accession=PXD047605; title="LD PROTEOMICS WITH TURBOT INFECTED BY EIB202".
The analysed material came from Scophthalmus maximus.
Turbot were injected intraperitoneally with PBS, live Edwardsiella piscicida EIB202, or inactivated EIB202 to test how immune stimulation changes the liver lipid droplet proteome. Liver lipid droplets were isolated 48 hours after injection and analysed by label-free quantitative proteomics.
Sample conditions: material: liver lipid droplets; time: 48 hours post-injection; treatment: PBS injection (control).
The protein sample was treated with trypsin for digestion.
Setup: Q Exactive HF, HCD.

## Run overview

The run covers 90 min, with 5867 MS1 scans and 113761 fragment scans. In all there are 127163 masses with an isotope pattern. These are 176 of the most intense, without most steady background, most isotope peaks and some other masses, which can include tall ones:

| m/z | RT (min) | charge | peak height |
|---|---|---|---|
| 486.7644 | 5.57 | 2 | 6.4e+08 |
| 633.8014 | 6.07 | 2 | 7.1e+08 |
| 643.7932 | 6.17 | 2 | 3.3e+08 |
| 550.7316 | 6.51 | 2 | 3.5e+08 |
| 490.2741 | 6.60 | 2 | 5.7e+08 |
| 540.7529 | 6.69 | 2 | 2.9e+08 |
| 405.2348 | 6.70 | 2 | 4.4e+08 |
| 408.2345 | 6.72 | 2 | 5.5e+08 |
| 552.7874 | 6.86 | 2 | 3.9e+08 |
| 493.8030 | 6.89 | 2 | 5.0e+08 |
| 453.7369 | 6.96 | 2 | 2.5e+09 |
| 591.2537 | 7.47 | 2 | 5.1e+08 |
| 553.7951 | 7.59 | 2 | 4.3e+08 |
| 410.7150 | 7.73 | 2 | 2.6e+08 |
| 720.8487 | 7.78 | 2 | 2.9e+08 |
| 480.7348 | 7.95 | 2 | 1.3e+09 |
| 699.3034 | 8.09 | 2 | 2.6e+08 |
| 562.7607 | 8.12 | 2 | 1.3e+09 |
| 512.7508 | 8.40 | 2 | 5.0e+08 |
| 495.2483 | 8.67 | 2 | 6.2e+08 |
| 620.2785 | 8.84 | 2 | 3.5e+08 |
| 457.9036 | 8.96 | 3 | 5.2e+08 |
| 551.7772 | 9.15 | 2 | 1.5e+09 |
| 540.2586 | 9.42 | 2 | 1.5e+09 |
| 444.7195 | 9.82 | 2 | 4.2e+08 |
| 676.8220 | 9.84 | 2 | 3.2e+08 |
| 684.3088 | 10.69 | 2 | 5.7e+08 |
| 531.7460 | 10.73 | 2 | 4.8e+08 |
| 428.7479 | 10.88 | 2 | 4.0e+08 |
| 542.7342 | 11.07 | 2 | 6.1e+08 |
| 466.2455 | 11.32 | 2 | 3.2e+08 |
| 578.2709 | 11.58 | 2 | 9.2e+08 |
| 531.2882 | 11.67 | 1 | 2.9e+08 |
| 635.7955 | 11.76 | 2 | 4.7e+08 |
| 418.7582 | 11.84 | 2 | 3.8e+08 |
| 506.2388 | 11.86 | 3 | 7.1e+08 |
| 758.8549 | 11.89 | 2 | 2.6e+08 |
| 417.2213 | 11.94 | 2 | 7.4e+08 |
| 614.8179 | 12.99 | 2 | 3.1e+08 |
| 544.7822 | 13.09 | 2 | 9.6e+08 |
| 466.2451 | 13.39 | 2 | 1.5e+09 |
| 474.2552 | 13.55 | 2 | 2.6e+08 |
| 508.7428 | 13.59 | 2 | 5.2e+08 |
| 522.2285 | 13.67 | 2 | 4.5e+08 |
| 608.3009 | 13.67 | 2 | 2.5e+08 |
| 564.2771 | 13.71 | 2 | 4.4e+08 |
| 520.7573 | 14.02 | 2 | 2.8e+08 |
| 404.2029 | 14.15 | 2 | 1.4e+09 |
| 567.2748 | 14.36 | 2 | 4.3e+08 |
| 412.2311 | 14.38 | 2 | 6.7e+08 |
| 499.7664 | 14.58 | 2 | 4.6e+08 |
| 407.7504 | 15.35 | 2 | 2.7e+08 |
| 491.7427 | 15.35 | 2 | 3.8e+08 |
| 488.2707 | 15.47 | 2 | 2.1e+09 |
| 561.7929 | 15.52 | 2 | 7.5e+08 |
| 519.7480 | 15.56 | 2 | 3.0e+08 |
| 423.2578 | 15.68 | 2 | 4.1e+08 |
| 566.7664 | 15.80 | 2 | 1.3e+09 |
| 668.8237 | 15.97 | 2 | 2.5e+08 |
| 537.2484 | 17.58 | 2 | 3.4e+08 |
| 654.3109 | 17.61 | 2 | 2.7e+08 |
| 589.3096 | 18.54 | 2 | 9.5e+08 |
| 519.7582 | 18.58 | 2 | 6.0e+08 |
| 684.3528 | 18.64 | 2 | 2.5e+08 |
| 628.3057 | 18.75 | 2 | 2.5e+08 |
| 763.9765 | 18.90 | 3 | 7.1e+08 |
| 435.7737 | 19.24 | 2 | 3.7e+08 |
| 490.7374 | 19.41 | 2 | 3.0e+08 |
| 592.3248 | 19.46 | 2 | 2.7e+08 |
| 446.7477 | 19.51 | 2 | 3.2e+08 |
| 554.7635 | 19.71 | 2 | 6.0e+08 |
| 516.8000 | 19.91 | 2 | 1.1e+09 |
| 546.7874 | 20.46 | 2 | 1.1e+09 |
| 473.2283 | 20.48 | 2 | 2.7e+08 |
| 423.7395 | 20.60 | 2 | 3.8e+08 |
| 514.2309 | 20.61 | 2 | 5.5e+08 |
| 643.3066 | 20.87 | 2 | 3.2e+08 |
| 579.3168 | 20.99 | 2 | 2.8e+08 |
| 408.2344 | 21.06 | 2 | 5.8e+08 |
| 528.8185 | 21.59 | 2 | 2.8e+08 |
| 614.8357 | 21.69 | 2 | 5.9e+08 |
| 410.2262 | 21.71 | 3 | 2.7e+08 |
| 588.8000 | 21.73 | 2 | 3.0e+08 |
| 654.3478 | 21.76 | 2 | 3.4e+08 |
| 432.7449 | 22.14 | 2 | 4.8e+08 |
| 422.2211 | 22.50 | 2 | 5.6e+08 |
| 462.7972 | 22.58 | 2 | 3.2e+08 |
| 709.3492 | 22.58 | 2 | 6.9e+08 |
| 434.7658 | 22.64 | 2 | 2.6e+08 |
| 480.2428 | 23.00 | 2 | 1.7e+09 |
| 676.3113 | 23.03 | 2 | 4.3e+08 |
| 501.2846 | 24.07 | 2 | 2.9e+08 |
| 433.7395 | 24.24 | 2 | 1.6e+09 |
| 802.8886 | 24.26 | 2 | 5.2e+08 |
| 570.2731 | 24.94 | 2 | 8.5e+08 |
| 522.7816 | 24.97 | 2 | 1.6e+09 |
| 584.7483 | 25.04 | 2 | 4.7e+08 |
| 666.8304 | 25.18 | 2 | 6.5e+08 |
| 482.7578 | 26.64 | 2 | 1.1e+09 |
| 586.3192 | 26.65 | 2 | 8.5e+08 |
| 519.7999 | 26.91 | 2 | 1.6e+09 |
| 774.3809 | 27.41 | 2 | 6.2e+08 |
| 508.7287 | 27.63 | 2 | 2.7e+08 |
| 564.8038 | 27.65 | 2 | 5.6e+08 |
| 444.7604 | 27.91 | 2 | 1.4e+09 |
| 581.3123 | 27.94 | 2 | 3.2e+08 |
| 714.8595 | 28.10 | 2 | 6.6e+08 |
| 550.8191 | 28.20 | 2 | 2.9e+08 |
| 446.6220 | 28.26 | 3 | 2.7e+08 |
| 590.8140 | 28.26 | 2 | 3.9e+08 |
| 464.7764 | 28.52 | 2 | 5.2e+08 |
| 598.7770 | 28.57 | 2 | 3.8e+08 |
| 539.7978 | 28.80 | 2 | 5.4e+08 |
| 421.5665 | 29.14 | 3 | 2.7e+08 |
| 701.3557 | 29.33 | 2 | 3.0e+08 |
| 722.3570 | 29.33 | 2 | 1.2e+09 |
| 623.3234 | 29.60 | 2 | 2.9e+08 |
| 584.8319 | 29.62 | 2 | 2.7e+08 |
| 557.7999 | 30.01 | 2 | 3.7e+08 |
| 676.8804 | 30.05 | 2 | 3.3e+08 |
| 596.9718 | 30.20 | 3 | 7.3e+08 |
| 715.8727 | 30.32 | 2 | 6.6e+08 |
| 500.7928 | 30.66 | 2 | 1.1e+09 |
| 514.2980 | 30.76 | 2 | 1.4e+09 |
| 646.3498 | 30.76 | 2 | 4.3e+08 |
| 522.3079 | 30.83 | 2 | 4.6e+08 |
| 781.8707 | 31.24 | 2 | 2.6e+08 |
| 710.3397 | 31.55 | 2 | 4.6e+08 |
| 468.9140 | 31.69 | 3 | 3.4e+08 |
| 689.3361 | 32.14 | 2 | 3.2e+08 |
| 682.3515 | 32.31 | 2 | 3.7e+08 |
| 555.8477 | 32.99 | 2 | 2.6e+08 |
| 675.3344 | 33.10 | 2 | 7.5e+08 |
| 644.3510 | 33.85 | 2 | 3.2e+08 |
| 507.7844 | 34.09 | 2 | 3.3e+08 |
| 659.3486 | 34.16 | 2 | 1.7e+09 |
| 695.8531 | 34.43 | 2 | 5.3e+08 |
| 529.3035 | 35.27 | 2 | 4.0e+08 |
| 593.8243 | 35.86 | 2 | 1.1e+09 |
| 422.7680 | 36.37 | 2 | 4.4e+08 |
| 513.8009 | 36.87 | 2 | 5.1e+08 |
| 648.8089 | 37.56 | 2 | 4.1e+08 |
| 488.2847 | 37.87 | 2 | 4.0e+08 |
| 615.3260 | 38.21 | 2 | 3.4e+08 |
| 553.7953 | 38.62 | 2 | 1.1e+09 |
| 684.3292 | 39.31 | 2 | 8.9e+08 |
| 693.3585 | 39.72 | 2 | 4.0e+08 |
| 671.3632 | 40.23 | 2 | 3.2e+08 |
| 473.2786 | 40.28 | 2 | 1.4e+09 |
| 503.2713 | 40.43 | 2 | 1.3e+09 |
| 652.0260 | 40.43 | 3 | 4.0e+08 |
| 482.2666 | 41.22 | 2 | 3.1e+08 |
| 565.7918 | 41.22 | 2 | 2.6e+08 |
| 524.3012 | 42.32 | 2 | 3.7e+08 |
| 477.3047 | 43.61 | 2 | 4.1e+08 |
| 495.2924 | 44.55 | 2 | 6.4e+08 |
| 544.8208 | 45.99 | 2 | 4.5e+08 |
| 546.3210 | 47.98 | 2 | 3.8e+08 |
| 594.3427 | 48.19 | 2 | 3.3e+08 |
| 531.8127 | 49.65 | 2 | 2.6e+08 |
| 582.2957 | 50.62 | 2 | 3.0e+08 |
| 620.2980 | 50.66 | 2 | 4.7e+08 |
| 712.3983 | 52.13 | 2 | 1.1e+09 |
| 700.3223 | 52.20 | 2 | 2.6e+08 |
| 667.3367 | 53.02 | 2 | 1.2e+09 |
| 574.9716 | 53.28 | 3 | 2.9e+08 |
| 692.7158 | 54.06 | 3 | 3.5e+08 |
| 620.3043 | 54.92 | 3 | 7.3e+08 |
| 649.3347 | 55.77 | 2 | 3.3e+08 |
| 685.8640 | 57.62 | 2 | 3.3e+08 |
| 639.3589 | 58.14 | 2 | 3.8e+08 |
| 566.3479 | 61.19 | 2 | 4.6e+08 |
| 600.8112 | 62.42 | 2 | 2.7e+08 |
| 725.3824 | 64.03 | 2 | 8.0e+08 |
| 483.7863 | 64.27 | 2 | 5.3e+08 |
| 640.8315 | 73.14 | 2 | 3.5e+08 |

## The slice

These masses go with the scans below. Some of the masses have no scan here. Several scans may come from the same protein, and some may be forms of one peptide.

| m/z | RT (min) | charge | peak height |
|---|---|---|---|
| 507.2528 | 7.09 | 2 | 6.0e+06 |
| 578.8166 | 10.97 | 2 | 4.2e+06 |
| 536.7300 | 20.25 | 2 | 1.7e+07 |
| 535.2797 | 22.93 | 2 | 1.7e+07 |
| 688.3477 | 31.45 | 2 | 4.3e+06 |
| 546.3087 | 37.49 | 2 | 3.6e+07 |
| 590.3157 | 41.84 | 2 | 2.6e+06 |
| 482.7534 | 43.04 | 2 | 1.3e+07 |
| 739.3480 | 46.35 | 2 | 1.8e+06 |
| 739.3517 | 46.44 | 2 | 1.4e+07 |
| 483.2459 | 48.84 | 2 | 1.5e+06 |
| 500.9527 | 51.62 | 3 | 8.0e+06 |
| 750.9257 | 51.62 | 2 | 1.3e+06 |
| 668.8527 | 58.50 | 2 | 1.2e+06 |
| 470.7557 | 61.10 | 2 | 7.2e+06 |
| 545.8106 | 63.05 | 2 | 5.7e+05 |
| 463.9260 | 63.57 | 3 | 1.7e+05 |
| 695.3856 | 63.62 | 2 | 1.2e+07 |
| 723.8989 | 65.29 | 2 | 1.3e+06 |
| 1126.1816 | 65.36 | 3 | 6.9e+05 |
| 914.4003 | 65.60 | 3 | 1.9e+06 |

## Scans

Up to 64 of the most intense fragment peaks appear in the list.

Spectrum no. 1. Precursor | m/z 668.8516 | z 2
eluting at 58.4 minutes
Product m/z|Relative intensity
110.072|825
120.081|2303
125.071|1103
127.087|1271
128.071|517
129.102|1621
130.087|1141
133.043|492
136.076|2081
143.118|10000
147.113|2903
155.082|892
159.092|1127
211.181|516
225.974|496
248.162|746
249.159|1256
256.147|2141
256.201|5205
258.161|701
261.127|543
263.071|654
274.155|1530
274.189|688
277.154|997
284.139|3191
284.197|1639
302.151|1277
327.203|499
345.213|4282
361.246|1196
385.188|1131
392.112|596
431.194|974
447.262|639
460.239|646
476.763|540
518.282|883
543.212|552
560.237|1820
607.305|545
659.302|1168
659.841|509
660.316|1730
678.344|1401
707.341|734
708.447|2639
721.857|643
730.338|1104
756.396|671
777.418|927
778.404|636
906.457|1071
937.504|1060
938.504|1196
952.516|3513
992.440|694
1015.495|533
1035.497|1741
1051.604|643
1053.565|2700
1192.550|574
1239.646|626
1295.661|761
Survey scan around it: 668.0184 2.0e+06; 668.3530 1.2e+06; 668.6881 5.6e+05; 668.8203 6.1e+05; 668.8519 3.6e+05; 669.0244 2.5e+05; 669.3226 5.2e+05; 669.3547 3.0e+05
Peptide call: PWTPVFEAYVK
How sure: near certain, 99%
Next best: none in contention
Peaks accounted for:
120.08  immonium F
129.10  y(1)-H2O+
130.09  y(1)-NH3+
136.08  immonium Y
147.11  y(1)+
159.09  immonium W
256.15  a(2)+
284.14  b(2)+
385.19  b(3)+
476.76  y(8)++
518.28  y(9)-H2O++
659.84  precursor-H2O++
707.34  PVFEAY internal
756.40  y(6)+
952.52  y(8)+
1053.57  y(9)+
1239.65  y(10)+

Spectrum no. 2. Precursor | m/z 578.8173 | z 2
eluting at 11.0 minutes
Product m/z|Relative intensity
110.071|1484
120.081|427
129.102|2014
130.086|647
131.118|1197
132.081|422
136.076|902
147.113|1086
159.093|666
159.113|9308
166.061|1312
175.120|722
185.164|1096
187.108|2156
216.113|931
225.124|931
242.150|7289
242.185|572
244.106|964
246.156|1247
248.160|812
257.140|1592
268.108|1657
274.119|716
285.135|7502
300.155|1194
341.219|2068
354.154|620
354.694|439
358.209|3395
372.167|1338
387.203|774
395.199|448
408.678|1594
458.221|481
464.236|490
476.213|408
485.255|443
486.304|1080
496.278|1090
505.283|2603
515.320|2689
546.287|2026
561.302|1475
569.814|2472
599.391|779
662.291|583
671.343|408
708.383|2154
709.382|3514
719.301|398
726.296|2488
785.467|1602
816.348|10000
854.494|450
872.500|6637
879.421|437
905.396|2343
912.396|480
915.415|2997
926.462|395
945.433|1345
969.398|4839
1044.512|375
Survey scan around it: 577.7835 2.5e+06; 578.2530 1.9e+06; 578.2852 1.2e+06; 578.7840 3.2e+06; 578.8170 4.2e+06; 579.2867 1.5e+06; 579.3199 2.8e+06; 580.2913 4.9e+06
Peptide call: FHSWLKPGGK
How sure: near certain, 99%
Next best: none in contention
Peaks accounted for:
110.07  immonium H
120.08  immonium F
129.10  y(1)-H2O+
130.09  y(1)-NH3+
147.11  y(1)+
159.09  immonium W
187.11  y(2)-NH3+
257.14  a(2)+
285.14  b(2)+
354.15  b(3)-H2O+
358.21  y(4)+
372.17  b(3)+
387.20  SWL internal
486.30  y(5)+
496.28  y(9)-H2O++
505.28  y(9)++
569.81  precursor-H2O++
599.39  y(6)+
785.47  y(7)+
854.49  y(8)-H2O+
872.50  y(8)+

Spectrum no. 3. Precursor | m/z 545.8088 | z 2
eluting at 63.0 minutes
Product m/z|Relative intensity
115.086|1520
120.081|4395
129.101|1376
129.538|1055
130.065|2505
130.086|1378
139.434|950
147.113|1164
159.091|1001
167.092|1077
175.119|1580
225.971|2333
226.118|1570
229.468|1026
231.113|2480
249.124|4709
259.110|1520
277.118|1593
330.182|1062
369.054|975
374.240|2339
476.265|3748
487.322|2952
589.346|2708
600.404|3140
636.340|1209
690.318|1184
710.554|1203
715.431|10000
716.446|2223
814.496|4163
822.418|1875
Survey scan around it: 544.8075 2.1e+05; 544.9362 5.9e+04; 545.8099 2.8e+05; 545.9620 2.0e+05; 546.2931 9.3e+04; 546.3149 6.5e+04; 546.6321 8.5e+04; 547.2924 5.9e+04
Peptide call: EFVDLLNLK
How sure: near certain, 99%
Next best: none in contention
Peaks accounted for:
120.08  immonium F
129.10  y(1)-H2O+
130.09  y(1)-NH3+
147.11  y(1)+
249.12  a(2)+
259.11  b(2)-H2O+
277.12  b(2)+
374.24  y(3)+
487.32  y(4)+
600.40  y(5)+
715.43  y(6)+
814.50  y(7)+

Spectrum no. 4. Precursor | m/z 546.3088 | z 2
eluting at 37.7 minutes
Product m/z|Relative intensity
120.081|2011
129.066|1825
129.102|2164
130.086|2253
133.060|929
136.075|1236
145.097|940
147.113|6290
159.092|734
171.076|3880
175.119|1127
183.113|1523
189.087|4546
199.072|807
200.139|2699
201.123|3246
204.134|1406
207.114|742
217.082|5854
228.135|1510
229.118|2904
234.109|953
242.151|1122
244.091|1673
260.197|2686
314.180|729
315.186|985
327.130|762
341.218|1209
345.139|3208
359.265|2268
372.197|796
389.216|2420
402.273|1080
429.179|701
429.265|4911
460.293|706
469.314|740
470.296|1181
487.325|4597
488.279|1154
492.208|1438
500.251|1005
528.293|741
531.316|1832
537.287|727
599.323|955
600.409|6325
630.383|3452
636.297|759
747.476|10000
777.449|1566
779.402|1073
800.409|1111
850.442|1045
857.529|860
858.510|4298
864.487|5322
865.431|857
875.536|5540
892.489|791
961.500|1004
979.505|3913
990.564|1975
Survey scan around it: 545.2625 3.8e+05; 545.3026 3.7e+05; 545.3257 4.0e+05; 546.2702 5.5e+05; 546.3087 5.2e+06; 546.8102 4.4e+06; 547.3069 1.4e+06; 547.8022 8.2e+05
Peptide call: TDQFIQVIK
How sure: near certain, 99%
Next best: none in contention
Peaks accounted for:
120.08  immonium F
129.10  y(1)-H2O+
130.09  y(1)-NH3+
147.11  y(1)+
189.09  a(2)+
199.07  b(2)-H2O+
200.14  QV-CO internal
217.08  b(2)+
228.14  QV internal
242.15  IQ internal
244.09  DQ internal
260.20  y(2)+
327.13  b(3)-H2O+
341.22  IQV internal
345.14  b(3)+
359.27  y(3)+
389.22  QFI internal
469.31  y(4)-H2O+
470.30  y(4)-NH3+
487.33  y(4)+
492.21  b(4)+
600.41  y(5)+
747.48  y(6)+
858.51  y(7)-NH3+
875.54  y(7)+
990.56  y(8)+

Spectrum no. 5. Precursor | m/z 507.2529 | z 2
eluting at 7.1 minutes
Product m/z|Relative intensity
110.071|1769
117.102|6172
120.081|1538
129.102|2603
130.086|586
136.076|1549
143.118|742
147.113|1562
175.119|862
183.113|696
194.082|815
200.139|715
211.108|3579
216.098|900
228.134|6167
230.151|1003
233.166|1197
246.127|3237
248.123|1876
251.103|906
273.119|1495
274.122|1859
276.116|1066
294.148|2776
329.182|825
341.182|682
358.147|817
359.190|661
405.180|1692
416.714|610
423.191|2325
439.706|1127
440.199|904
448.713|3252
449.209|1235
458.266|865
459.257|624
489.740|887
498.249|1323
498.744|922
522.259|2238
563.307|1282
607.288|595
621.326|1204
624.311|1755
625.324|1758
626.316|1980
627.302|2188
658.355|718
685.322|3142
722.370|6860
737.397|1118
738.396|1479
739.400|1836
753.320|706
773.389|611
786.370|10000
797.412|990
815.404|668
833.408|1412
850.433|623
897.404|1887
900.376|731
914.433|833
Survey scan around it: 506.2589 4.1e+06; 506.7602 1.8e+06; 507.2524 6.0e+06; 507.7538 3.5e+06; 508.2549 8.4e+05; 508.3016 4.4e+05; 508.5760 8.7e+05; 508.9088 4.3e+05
Peptide call: VQTYVEM[Oxidation]K
How sure: near certain, 99%
Next best: none in contention
Peaks accounted for:
129.10  y(1)-H2O+
130.09  y(1)-NH3+
136.08  immonium Y
147.11  y(1)+
200.14  a(2)+
211.11  b(2)-NH3+
228.13  b(2)+
230.15  y(2)-CH4SO+
294.15  y(2)+
329.18  b(3)+
359.19  y(3)-CH4SO+
405.18  y(3)-H2O+
423.19  y(3)+
448.71  y(7)-H2O++
449.21  y(7)-NH3++
498.25  precursor-H2O++
498.74  precursor-NH3++
522.26  y(4)+
621.33  y(5)-CH4SO+
685.32  y(5)+
722.37  y(6)-CH4SO+
786.37  y(6)+
850.43  y(7)-CH4SO+
897.40  y(7)-NH3+
914.43  y(7)+

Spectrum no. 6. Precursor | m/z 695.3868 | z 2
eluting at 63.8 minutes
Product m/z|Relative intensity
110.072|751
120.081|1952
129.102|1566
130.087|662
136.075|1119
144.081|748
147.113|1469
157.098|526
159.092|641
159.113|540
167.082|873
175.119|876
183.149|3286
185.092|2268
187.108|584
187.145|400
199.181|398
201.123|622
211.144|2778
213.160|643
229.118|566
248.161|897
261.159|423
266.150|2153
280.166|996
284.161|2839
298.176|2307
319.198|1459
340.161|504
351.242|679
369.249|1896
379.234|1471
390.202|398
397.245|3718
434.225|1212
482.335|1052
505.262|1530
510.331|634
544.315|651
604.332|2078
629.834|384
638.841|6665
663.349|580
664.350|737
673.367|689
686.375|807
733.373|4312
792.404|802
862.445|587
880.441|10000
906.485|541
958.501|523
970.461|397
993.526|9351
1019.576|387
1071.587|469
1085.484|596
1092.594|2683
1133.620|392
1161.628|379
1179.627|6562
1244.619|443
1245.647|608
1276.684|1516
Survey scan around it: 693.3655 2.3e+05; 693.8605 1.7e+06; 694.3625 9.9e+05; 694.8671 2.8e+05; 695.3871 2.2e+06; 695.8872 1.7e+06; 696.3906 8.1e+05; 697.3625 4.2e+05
Peptide call: LPSVLFEVADATK
How sure: near certain, 99%
Next best: none in contention
Peaks accounted for:
120.08  immonium F
129.10  y(1)-H2O+
130.09  y(1)-NH3+
147.11  y(1)+
157.10  PS-CO internal
159.11  SV-CO internal
167.08  PS-H2O internal
183.15  a(2)+
185.09  PS internal
187.11  SV internal
201.12  EV-CO internal
211.14  b(2)+
213.16  VL internal
229.12  EV internal
248.16  y(2)+
261.16  LF internal
266.15  PSV-H2O internal
280.17  b(3)-H2O+
284.16  PSV internal
298.18  b(3)+
319.20  y(3)+
369.25  a(4)+
379.23  b(4)-H2O+
390.20  LFE internal
397.25  b(4)+
434.23  y(4)+
482.34  a(5)+
505.26  y(5)+
510.33  b(5)+
544.32  PSVLF internal
604.33  y(6)+
629.83  y(12)-H2O++
638.84  y(12)++
686.38  precursor-H2O++
733.37  y(7)+
880.44  y(8)+
993.53  y(9)+
1092.59  y(10)+
1179.63  y(11)+
1276.68  y(12)+

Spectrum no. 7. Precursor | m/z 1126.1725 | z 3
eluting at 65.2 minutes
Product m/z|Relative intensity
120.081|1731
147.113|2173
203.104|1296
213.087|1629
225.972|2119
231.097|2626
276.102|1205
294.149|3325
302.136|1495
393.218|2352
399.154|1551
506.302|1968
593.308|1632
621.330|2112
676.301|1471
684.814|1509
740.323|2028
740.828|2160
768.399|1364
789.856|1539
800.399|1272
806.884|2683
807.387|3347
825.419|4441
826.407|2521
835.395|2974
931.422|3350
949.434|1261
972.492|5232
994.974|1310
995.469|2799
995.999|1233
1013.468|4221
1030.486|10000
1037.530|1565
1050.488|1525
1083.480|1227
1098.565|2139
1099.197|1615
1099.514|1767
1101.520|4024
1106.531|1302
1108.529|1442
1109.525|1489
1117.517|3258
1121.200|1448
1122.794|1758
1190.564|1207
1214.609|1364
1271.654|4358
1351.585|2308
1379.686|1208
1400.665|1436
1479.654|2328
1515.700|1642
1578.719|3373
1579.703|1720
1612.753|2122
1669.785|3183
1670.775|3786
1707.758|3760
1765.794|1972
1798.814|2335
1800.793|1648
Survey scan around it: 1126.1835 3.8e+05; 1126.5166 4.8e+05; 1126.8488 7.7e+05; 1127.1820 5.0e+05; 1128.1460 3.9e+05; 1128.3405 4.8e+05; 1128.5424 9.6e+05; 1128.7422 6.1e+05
Peptide call: TEAEYSHLVSSM[Oxidation]QVEGPDEGLEFGFDIVM[Oxidation]K
How sure: very likely, 90%
Next best: none in contention
Peaks accounted for:
120.08  immonium F
147.11  y(1)+
203.10  a(2)+
213.09  b(2)-H2O+
231.10  b(2)+
276.10  M[Oxidation]Q internal
294.15  y(2)+
302.14  b(3)+
393.22  y(3)+
399.15  EGPD internal
506.30  y(4)+
621.33  y(5)+
676.30  b(12)++
740.32  b(13)++
740.83  b(13)++ iso1
768.40  y(6)+
789.86  b(14)++
806.88  y(14)++
807.39  y(14)++ iso1
825.42  y(7)+
835.40  y(15)++
931.42  b(8)+
949.43  y(17)++
972.49  y(8)+
1013.47  y(18)++
1030.49  b(9)+
1037.53  y(9)-CH4SO+
1099.51  b(10)-H2O+
1101.52  y(9)+
1117.52  b(10)+
1214.61  y(10)+
1271.65  y(11)+
1351.59  b(12)+
1400.67  y(12)+
1479.65  b(13)+
1515.70  y(13)+
1578.72  b(14)+
1612.75  y(14)+
1669.79  y(15)+
1670.78  y(15)+ iso1
1707.76  b(15)+
1798.81  y(16)+

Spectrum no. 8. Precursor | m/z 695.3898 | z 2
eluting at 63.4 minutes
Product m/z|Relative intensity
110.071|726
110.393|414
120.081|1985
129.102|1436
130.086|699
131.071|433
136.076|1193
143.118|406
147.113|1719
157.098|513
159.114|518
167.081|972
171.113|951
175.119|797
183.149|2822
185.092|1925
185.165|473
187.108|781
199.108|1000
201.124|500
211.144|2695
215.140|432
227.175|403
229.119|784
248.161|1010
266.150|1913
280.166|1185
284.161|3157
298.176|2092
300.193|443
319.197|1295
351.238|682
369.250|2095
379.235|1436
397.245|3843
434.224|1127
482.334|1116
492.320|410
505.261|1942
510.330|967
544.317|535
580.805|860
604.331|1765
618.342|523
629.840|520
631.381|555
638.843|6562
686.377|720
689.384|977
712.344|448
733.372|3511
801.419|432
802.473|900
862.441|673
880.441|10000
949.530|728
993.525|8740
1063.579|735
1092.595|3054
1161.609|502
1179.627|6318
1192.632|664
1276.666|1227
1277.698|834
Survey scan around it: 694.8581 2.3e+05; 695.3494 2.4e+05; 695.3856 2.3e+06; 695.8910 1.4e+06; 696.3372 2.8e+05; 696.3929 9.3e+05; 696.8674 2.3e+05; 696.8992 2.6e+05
The same precursor as scan 6 and at about the same time. The peaks in common include that scan's y(5)+, y(6)+, y(7)+, y(8)+, y(9)+, y(10)+, y(11)+ and y(12)++.
Peptide call: LPSVLFEVADATK
How sure: very likely, 90%
Next best: none in contention
Peaks accounted for:
120.08  immonium F
129.10  y(1)-H2O+
130.09  y(1)-NH3+
143.12  VA-CO internal
147.11  y(1)+
157.10  PS-CO internal
159.11  SV-CO internal
167.08  PS-H2O internal
171.11  VA internal
183.15  a(2)+
185.09  PS internal
187.11  SV internal
201.12  EV-CO internal
211.14  b(2)+
229.12  EV internal
248.16  y(2)+
266.15  PSV-H2O internal
280.17  b(3)-H2O+
284.16  PSV internal
298.18  b(3)+
300.19  SVL internal
319.20  y(3)+
369.25  a(4)+
379.24  b(4)-H2O+
397.25  b(4)+
434.22  y(4)+
482.33  a(5)+
492.32  b(5)-H2O+
505.26  y(5)+
510.33  b(5)+
544.32  PSVLF internal
604.33  y(6)+
629.84  y(12)-H2O++
638.84  y(12)++
686.38  precursor-H2O++
733.37  y(7)+
880.44  y(8)+
993.53  y(9)+
1092.60  y(10)+
1161.61  y(11)-H2O+
1179.63  y(11)+

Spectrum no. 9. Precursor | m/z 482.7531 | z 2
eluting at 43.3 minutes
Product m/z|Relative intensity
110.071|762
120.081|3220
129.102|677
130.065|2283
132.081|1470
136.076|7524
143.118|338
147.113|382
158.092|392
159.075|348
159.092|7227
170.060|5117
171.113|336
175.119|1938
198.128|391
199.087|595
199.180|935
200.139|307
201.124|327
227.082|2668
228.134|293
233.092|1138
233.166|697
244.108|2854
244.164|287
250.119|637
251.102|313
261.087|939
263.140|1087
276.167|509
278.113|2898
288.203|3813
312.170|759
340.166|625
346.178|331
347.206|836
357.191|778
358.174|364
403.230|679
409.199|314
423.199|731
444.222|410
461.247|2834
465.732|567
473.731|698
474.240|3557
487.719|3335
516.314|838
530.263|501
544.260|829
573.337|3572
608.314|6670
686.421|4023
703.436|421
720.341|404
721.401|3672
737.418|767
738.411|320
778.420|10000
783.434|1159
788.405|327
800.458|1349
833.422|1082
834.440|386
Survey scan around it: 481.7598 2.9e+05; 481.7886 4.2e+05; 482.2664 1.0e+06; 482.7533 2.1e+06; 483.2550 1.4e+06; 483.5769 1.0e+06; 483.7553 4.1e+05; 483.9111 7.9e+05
Peptide call: WGLFNATR
How sure: near certain, 99%
Next best: none in contention
Peaks accounted for:
120.08  immonium F
143.12  GL-CO internal
158.09  y(1)-NH3+
159.09  immonium W
171.11  GL internal
175.12  y(1)+
244.11  b(2)+
276.17  y(2)+
347.21  y(3)+
357.19  b(3)+
444.22  y(4)-NH3+
461.25  y(4)+
474.24  precursor-NH3++
608.31  y(5)+
721.40  y(6)+
778.42  y(7)+

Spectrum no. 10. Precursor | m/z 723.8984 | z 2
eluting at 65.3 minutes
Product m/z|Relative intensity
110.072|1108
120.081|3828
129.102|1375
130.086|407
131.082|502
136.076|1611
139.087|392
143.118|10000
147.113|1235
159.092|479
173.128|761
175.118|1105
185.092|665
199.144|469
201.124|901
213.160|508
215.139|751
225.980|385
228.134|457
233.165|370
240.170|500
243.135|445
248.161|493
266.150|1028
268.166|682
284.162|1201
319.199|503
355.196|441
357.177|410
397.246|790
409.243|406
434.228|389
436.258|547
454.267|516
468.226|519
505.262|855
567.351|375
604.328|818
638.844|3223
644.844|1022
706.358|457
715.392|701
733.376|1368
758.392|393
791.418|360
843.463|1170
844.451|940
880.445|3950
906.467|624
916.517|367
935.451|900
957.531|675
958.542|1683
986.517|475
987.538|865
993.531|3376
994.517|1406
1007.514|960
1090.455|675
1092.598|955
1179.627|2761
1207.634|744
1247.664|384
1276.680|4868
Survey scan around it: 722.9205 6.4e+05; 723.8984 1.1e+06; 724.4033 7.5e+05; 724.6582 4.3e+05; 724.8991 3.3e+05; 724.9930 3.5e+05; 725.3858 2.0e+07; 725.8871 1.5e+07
Compared with scan 8, the neutral mass is about 57.02 Da heavier. Shared peaks include that scan's y(5)+, y(6)+, y(7)+, y(8)+, y(9)+, y(10)+, y(11)+ and y(12)++. Shifted by that mass: scan 8's b(2)+ to 268.17, b(3)+ to 355.20, b(4)+ to 454.27, b(5)+ to 567.35.
Peptide call: [Carbamidomethyl]-LPSVLFEVADATK
How sure: very likely, 85%
Next best: none in contention
Peaks accounted for:
120.08  immonium F
129.10  y(1)-H2O+
130.09  y(1)-NH3+
143.12  a(1)+
147.11  y(1)+
185.09  PS internal
213.16  VL internal
240.17  a(2)+
248.16  y(2)+
266.15  PSV-H2O internal
268.17  b(2)+
284.16  PSV internal
319.20  y(3)+
355.20  b(3)+
357.18  VADA internal
397.25  PSVL internal
434.23  y(4)+
436.26  b(4)-H2O+
454.27  b(4)+
505.26  y(5)+
567.35  b(5)+
604.33  y(6)+
638.84  y(12)++
733.38  y(7)+
843.46  b(7)+
880.45  y(8)+
993.53  y(9)+
1092.60  y(10)+
1179.63  y(11)+
1276.68  y(12)+

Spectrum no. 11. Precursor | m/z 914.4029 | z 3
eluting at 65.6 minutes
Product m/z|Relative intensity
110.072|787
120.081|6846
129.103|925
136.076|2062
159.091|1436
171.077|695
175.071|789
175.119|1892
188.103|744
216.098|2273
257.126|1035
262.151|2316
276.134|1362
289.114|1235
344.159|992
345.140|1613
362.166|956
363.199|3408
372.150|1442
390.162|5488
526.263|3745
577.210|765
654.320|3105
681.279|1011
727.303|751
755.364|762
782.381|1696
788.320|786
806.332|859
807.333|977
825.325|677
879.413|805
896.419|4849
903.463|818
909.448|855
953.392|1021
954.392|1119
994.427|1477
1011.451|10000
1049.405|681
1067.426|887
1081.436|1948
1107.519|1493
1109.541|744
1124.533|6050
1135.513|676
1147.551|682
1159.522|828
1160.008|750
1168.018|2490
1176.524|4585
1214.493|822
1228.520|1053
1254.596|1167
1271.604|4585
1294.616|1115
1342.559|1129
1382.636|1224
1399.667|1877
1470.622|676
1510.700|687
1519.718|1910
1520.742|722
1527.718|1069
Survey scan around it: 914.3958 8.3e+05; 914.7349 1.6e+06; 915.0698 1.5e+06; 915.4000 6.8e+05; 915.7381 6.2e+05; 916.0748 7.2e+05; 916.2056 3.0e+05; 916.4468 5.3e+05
Peptide call: SSNTPN[Deamidated]GFC[Carbamidomethyl]TFQQFLDNQQYTSR
How sure: very likely, 95%
Next best: none in contention
Peaks accounted for:
120.08  immonium F
136.08  immonium Y
175.07  b(2)+
175.12  y(1)+
188.10  NT-CO internal
216.10  NT internal
257.13  QQ internal
262.15  y(2)+
276.13  FQ internal
289.11  b(3)+
362.17  a(4)+
363.20  y(3)+
372.15  b(4)-H2O+
390.16  b(4)+
526.26  y(4)+
577.21  PN[Deamidated]GFC[Carbamidomethyl] internal
654.32  y(5)+
755.36  y(12)-H2O++
782.38  y(6)+
788.32  b(8)-H2O+
806.33  b(8)+
879.41  y(14)-H2O++
896.42  y(7)+
994.43  y(8)-NH3+
1011.45  y(8)+
1049.41  b(10)-H2O+
1107.52  y(9)-NH3+
1124.53  y(9)+
1168.02  y(19)-NH3++
1176.52  y(19)++
1271.60  y(10)+
1382.64  y(11)-NH3+
1399.67  y(11)+
1510.70  y(12)-NH3+
1527.72  y(12)+

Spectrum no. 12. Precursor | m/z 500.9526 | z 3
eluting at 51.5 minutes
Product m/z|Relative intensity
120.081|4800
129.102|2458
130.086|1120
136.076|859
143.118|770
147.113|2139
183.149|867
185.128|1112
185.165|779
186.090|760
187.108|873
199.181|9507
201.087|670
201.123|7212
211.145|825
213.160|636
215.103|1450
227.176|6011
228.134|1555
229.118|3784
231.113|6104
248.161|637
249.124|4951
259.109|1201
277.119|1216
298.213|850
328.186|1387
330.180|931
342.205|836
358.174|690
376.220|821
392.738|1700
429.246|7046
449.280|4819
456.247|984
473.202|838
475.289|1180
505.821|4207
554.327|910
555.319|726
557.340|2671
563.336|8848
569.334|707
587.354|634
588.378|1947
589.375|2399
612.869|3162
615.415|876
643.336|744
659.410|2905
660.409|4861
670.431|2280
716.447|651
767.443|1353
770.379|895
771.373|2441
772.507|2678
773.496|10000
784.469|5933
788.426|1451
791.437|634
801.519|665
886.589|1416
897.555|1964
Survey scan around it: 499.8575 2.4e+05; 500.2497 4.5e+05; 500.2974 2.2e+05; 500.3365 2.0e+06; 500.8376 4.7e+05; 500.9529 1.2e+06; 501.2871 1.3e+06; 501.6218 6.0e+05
Compared with scan 3, this peptide measures about 410.23 Da heavier. The peaks in common include scan 3's b(2)+ and y(1)+. Shifted by that mass: scan 3's y(3)+ to 784.47 (y(7)+ here), y(4)+ to 897.56 (y(8)+ here).
Peptide call: EFVDLLNLKPGQK
How sure: near certain, 99%
Next best: none in contention
Peaks accounted for:
120.08  immonium F
129.10  y(1)-H2O+
130.09  y(1)-NH3+
147.11  y(1)+
187.11  VD-CO internal
199.18  LL-CO internal
201.12  DL-CO internal
215.10  VD internal
227.18  LL internal
228.13  LN internal
229.12  DL internal
249.12  a(2)+
259.11  b(2)-H2O+
277.12  b(2)+
328.19  VDL internal
342.21  DLL internal
358.17  b(3)-H2O+
392.74  y(7)++
429.25  y(4)+
449.28  y(8)++
456.25  DLLN internal
473.20  b(4)-H2O+
505.82  y(9)++
554.33  y(10)-H2O++
557.34  y(5)+
563.34  y(10)++
612.87  y(11)++
670.43  y(6)+
767.44  y(7)-NH3+
784.47  y(7)+
897.56  y(8)+

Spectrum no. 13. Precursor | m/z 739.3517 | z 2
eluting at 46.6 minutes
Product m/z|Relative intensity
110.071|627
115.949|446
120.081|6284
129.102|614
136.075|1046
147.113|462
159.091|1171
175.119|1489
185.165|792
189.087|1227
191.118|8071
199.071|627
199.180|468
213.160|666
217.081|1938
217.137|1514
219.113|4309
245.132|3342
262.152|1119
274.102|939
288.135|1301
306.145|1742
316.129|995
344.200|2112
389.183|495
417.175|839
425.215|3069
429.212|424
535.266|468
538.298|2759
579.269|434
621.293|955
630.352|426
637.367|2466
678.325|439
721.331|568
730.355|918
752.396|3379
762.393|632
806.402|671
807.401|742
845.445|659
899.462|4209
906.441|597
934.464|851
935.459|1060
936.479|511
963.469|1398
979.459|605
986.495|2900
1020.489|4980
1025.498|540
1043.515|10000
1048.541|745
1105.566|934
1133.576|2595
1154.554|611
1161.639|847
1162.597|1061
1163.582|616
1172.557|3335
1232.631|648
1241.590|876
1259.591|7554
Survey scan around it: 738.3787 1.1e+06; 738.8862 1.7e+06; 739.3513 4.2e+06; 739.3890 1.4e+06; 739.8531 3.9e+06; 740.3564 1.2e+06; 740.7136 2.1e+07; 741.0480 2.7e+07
Peptide call: AFSEGSFDVIYSR
How sure: near certain, 99%
Next best: none in contention
Peaks accounted for:
120.08  immonium F
136.08  immonium Y
175.12  y(1)+
185.17  VI-CO internal
189.09  SE-CO internal
191.12  a(2)+
199.07  SE-H2O internal
213.16  VI internal
217.08  SE internal
219.11  b(2)+
262.15  y(2)+
274.10  SEG internal
288.14  b(3)-H2O+
306.15  b(3)+
417.18  b(4)-H2O+
425.22  y(3)+
538.30  y(4)+
621.29  y(11)-H2O++
637.37  y(5)+
752.40  y(6)+
899.46  y(7)+
986.50  y(8)+
1025.50  y(9)-H2O+
1043.52  y(9)+
1154.55  y(10)-H2O+
1172.56  y(10)+
1241.59  y(11)-H2O+
1259.59  y(11)+

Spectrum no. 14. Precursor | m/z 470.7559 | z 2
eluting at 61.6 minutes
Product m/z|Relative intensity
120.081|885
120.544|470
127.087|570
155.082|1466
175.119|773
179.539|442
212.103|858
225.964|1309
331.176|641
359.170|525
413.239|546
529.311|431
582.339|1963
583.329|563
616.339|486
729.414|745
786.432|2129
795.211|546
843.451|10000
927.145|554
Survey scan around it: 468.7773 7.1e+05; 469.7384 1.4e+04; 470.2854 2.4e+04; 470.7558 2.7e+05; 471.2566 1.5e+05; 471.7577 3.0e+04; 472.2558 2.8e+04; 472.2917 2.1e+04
Peptide call: PGGFLFFR
How sure: near certain, 99%
Next best: none in contention
Peaks accounted for:
120.08  immonium F
127.09  a(2)+
155.08  b(2)+
175.12  y(1)+
212.10  b(3)+
331.18  a(4)+
359.17  b(4)+
582.34  y(4)+
729.41  y(5)+
786.43  y(6)+
843.45  y(7)+

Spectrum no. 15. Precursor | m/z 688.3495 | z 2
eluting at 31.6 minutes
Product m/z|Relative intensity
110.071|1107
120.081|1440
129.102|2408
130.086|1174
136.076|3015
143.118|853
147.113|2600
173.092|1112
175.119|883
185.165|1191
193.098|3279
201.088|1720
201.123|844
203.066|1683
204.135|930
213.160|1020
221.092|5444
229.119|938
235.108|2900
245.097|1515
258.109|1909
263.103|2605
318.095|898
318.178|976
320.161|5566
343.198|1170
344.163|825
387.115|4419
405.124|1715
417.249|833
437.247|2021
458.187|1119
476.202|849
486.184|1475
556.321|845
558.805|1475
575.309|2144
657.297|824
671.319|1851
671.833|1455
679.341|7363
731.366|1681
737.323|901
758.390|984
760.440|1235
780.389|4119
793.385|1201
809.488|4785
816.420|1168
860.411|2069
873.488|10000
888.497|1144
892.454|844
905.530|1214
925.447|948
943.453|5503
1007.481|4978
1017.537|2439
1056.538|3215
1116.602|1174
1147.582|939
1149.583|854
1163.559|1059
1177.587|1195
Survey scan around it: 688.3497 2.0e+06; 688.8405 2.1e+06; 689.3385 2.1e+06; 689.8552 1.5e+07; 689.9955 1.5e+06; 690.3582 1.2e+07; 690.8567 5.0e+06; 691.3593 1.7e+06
Peptide call: GYVLYTPSQYGK
How sure: near certain, 99%
Next best: none in contention
Peaks accounted for:
129.10  y(1)-H2O+
130.09  y(1)-NH3+
136.08  immonium Y
147.11  y(1)+
193.10  a(2)+
204.14  y(2)+
221.09  b(2)+
320.16  b(3)+
679.34  y(6)+
780.39  y(7)+
925.45  y(8)-H2O+
943.45  y(8)+
1056.54  y(9)+
Another precursor seems to contribute: EAGIFESVRPSGE [z=2] - b(2)+ 201.09, b(3)+ 258.11, y(7)+ 731.37, y(8)+ 860.41, y(9)+ 1007.48, y(11)+ 1177.59

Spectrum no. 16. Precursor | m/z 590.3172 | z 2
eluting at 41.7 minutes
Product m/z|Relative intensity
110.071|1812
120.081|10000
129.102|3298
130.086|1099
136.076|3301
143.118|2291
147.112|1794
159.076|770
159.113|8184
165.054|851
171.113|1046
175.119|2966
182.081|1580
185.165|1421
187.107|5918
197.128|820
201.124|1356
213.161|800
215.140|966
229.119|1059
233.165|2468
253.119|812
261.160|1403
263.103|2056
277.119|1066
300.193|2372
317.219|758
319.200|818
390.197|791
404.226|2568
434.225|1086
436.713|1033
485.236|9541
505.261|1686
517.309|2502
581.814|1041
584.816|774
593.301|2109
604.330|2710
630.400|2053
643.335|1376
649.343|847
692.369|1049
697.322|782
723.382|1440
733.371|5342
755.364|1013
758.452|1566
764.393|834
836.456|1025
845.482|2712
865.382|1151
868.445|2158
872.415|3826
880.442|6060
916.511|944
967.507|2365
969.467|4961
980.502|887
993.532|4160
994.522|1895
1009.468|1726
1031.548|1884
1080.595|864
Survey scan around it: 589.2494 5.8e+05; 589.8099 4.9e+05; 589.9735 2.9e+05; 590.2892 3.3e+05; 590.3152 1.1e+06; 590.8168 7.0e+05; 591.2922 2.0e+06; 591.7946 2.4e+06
Compared with scan 6, this peptide measures about 210.14 Da lighter. The peaks in common include scan 6's y(1)+, y(3)+, y(4)+, y(5)+, y(6)+, y(7)+, y(8)+ and y(9)+. Moved by the same mass: scan 6's b(4)+ to 187.11 (b(2)+ here), b(5)+ to 300.19 (b(3)+ here).
Peptide call: SVLFEVADATK
How sure: near certain, 99%
Next best: none in contention
Peaks accounted for:
120.08  immonium F
129.10  y(1)-H2O+
130.09  y(1)-NH3+
147.11  y(1)+
159.11  a(2)+
187.11  b(2)+
300.19  b(3)+
319.20  y(3)+
434.23  y(4)+
505.26  y(5)+
604.33  y(6)+
733.37  y(7)+
880.44  y(8)+
993.53  y(9)+

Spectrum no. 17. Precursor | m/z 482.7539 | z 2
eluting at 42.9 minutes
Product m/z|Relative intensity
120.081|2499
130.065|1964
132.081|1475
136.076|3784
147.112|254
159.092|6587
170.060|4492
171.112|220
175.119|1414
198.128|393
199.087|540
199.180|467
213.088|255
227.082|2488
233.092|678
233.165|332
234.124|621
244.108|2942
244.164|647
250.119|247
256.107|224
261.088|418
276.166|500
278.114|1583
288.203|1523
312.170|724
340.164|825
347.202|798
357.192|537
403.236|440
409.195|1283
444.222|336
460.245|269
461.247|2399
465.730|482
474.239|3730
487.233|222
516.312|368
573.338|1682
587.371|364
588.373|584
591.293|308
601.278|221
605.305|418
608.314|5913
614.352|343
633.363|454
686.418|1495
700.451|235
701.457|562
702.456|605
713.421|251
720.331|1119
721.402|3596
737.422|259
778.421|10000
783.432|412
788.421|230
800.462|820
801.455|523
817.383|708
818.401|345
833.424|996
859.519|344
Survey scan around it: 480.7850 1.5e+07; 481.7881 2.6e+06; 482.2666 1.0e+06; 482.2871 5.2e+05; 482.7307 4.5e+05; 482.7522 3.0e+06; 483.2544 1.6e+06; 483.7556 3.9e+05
The same precursor as scan 9 and at about the same time. Recurring here: scan 9's b(3)+, y(1)+, y(2)+, y(3)+, y(4)+, y(5)+, y(6)+ and y(7)+.
Peptide call: WGLFNATR
How sure: near certain, 99%
Next best: none in contention
Peaks accounted for:
120.08  immonium F
159.09  immonium W
171.11  GL internal
175.12  y(1)+
244.11  b(2)+
276.17  y(2)+
347.20  y(3)+
357.19  b(3)+
444.22  y(4)-NH3+
461.25  y(4)+
474.24  precursor-NH3++
591.29  y(5)-NH3+
601.28  b(5)-NH3+
608.31  y(5)+
721.40  y(6)+
778.42  y(7)+

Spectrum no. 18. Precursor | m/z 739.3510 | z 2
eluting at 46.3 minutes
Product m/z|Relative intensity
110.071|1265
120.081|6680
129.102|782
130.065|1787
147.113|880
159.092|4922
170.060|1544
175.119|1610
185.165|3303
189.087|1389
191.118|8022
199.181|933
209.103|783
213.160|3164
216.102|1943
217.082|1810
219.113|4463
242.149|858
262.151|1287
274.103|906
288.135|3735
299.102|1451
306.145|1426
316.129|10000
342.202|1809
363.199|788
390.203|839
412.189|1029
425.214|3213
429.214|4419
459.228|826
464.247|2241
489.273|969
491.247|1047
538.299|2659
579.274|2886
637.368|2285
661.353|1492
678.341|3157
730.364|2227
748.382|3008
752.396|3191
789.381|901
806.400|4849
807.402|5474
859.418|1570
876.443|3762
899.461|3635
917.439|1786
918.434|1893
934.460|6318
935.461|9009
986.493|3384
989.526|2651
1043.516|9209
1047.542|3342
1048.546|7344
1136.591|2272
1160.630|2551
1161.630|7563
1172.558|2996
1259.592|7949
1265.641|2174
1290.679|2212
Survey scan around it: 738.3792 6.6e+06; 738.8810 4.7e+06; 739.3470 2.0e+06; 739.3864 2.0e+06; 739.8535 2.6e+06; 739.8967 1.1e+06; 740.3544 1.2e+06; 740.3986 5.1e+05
Same precursor as scan 13 and at about the same time. Shared peaks include that scan's y(4)+, y(5)+, y(6)+, y(7)+, y(8)+, y(9)+, y(10)+ and y(11)+.
Peptide call: AFSEGSFDVIYSR
How sure: near certain, 99%
Next best: none in contention
Peaks accounted for:
120.08  immonium F
175.12  y(1)+
191.12  a(2)+
219.11  b(2)+
262.15  y(2)+
274.10  SEG internal
288.14  b(3)-H2O+
306.15  b(3)+
425.21  y(3)+
491.25  DVIY internal
538.30  y(4)+
637.37  y(5)+
752.40  y(6)+
899.46  y(7)+
986.49  y(8)+
1043.52  y(9)+
1172.56  y(10)+
1259.59  y(11)+
Another precursor seems to contribute: WELLQQVDTSTR [z=2] - b(2)+ 316.13, y(3)+ 363.20, b(3)+ 429.21, y(4)+ 464.25, y(5)+ 579.27, y(6)+ 678.34, y(7)+ 806.40, y(8)+ 934.46, y(9)+ 1047.54, y(10)+ 1160.63

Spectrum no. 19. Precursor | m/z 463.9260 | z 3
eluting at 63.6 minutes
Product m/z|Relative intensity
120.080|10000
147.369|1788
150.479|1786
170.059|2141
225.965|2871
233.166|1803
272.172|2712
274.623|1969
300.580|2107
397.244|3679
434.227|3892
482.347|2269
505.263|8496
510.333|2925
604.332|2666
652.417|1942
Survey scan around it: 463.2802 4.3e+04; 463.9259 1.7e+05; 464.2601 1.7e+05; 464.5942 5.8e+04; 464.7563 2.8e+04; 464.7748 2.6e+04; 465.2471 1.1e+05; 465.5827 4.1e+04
The same neutral mass as scan 6, at another charge and at about the same time. Recurring here: that scan's b(4)+, b(5)+, y(4)+, y(5)+ and y(6)+.
Peptide call: LPSVLFEVADATK
How sure: very likely, 90%
Next best: none in contention
Peaks accounted for:
120.08  immonium F
397.24  b(4)+
434.23  y(4)+
505.26  y(5)+
510.33  b(5)+
604.33  y(6)+

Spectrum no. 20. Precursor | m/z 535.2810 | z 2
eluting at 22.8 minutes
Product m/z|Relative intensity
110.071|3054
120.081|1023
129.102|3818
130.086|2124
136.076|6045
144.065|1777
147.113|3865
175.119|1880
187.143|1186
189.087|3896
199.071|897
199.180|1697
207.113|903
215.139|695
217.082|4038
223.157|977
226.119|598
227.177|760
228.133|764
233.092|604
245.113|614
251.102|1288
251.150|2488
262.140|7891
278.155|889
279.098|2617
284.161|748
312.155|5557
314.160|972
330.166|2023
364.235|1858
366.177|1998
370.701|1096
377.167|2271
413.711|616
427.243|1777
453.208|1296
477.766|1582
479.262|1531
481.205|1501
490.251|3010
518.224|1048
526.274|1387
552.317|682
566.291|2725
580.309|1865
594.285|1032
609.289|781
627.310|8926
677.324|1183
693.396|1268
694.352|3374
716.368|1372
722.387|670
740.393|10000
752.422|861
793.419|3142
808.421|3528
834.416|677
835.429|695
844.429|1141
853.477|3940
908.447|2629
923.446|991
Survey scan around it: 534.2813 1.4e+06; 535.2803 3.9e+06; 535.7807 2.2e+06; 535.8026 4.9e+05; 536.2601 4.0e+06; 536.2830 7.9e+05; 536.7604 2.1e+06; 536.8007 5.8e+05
Peptide call: DTILHIDDK
How sure: near certain, 99%
Next best: none in contention
Peaks accounted for:
110.07  immonium H
129.10  y(1)-H2O+
130.09  y(1)-NH3+
147.11  y(1)+
187.14  TI-CO internal
189.09  a(2)+
199.07  b(2)-H2O+
199.18  IL-CO internal
215.14  TI internal
217.08  b(2)+
223.16  LH-CO internal
227.18  IL internal
245.11  y(2)-NH3+
251.15  LH internal
262.14  y(2)+
312.16  b(3)-H2O+
314.16  y(5)++
330.17  b(3)+
364.24  ILH internal
366.18  HID internal
370.70  y(6)++
377.17  y(3)+
427.24  y(7)++
477.77  y(8)++
479.26  LHID internal
481.21  HIDD internal
490.25  y(4)+
526.27  precursor-H2O++
552.32  a(5)+
580.31  b(5)+
627.31  y(5)+
693.40  b(6)+
722.39  y(6)-H2O+
740.39  y(6)+
808.42  b(7)+
853.48  y(7)+
923.45  b(8)+
Another precursor seems to contribute: YDVQLYDR [z=2] - y(1)+ 175.12, b(2)+ 279.10, y(3)+ 453.21, y(4)+ 566.29, y(5)+ 694.35, y(6)+ 793.42, y(7)+ 908.45

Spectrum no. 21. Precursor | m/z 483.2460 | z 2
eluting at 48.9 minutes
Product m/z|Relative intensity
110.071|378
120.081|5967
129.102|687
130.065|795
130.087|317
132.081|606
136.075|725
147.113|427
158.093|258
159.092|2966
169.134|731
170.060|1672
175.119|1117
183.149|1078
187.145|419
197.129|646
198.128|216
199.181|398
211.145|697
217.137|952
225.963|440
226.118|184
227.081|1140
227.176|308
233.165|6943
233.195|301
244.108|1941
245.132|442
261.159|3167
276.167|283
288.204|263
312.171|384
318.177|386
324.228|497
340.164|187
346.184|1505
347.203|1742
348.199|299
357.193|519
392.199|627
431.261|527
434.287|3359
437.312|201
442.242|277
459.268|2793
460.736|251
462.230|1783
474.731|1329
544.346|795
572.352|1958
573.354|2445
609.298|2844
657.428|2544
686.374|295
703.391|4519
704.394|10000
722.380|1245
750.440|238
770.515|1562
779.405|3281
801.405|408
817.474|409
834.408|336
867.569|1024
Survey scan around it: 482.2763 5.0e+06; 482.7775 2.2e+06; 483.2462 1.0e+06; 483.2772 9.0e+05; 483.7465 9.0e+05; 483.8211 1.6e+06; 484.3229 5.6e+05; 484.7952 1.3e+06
Compared with scan 17, this peptide measures about 0.98 Da heavier. Recurring here: scan 17's b(2)+, b(3)+, y(1)+, y(2)+ and y(3)+. Moved by the same mass: scan 17's y(4)+ to 462.23, y(5)+ to 609.30, y(6)+ to 722.38, y(7)+ to 779.41.
Peptide call: WGLFN[Deamidated]ATR
How sure: near certain, 99%
Next best: none in contention
Peaks accounted for:
120.08  immonium F
158.09  y(1)-NH3+
159.09  immonium W
175.12  y(1)+
244.11  b(2)+
276.17  y(2)+
347.20  y(3)+
357.19  b(3)+
462.23  y(4)+
474.73  precursor-NH3++
609.30  y(5)+
722.38  y(6)+
779.41  y(7)+

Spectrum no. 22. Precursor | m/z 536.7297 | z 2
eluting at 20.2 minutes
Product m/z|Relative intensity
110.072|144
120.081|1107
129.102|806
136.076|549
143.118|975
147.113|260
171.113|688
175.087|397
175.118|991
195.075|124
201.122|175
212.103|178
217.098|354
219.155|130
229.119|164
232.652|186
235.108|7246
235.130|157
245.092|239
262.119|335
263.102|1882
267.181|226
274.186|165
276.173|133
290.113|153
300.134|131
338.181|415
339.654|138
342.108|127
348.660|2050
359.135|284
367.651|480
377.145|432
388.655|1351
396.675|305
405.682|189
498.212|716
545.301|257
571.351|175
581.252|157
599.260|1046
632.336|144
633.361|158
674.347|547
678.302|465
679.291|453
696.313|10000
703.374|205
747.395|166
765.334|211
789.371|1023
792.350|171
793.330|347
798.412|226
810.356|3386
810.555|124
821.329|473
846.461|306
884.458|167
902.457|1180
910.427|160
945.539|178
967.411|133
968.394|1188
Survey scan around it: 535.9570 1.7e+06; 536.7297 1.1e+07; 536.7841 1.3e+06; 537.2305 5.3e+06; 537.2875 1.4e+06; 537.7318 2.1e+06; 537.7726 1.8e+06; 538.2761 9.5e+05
Peptide call: DFNPTC[Carbamidomethyl]YR
How sure: near certain, 99%
Next best: none in contention
Peaks accounted for:
120.08  immonium F
136.08  immonium Y
175.12  y(1)+
212.10  NP internal
235.11  a(2)+
245.09  b(2)-H2O+
262.12  FN internal
263.10  b(2)+
300.13  y(4)++
338.18  y(2)+
339.65  y(5)-H2O++
348.66  y(5)++
359.14  b(3)-H2O+
377.15  b(3)+
396.68  y(6)-H2O++
405.68  y(6)++
498.21  y(3)+
581.25  y(4)-H2O+
599.26  y(4)+
678.30  y(5)-H2O+
679.29  y(5)-NH3+
696.31  y(5)+
792.35  y(6)-H2O+
793.33  y(6)-NH3+
810.36  y(6)+

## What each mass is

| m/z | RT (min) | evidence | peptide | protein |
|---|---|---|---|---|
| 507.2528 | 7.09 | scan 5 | VQTYVEM[Oxidation]K | pmt |
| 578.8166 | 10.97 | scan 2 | FHSWLKPGGK | pmt |
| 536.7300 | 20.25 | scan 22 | DFNPTC[Carbamidomethyl]YR | pmt |
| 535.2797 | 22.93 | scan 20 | DTILHIDDK | pmt |
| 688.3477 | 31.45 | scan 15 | GYVLYTPSQYGK | pmt |
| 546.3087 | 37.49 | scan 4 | TDQFIQVIK | pmt |
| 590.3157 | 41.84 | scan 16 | SVLFEVADATK | pmt |
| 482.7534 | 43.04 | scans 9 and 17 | WGLFNATR | pmt |
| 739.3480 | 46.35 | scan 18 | AFSEGSFDVIYSR | pmt |
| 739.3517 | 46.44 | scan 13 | AFSEGSFDVIYSR | pmt |
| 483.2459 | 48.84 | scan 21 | WGLFN[Deamidated]ATR | pmt |
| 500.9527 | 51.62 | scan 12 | EFVDLLNLKPGQK | pmt |
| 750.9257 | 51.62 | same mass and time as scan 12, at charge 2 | EFVDLLNLKPGQK | pmt |
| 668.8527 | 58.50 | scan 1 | PWTPVFEAYVK | pmt |
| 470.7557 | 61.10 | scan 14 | PGGFLFFR | pmt |
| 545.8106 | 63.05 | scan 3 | EFVDLLNLK | pmt |
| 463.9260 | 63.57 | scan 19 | LPSVLFEVADATK | pmt |
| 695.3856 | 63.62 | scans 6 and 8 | LPSVLFEVADATK | pmt |
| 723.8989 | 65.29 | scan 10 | [Carbamidomethyl]-LPSVLFEVADATK | pmt |
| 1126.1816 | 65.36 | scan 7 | TEAEYSHLVSSM[Oxidation]QVEGPDEGLEFGFDIVM[Oxidation]K | pmt |
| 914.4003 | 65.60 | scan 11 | SSNTPN[Deamidated]GFC[Carbamidomethyl]TFQQFLDNQQYTSR | pmt |

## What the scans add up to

- Scans 1, 2, 3, 4, 5, 6, 7, 8, 9, 10, 11, 12, 13, 14, 15, 16, 17, 18, 19, 20, 21 and 22: 16 peptides of phosphoethanolamine N-methyltransferase (pmt, A0A8D3B842). These scans cover residues 137-144, 157-194, 197-204, 220-242, 266-278, 323-335, 337-358, 365-374, 386-396, 399-410, 426-434 and 477-484 of its 485 residues.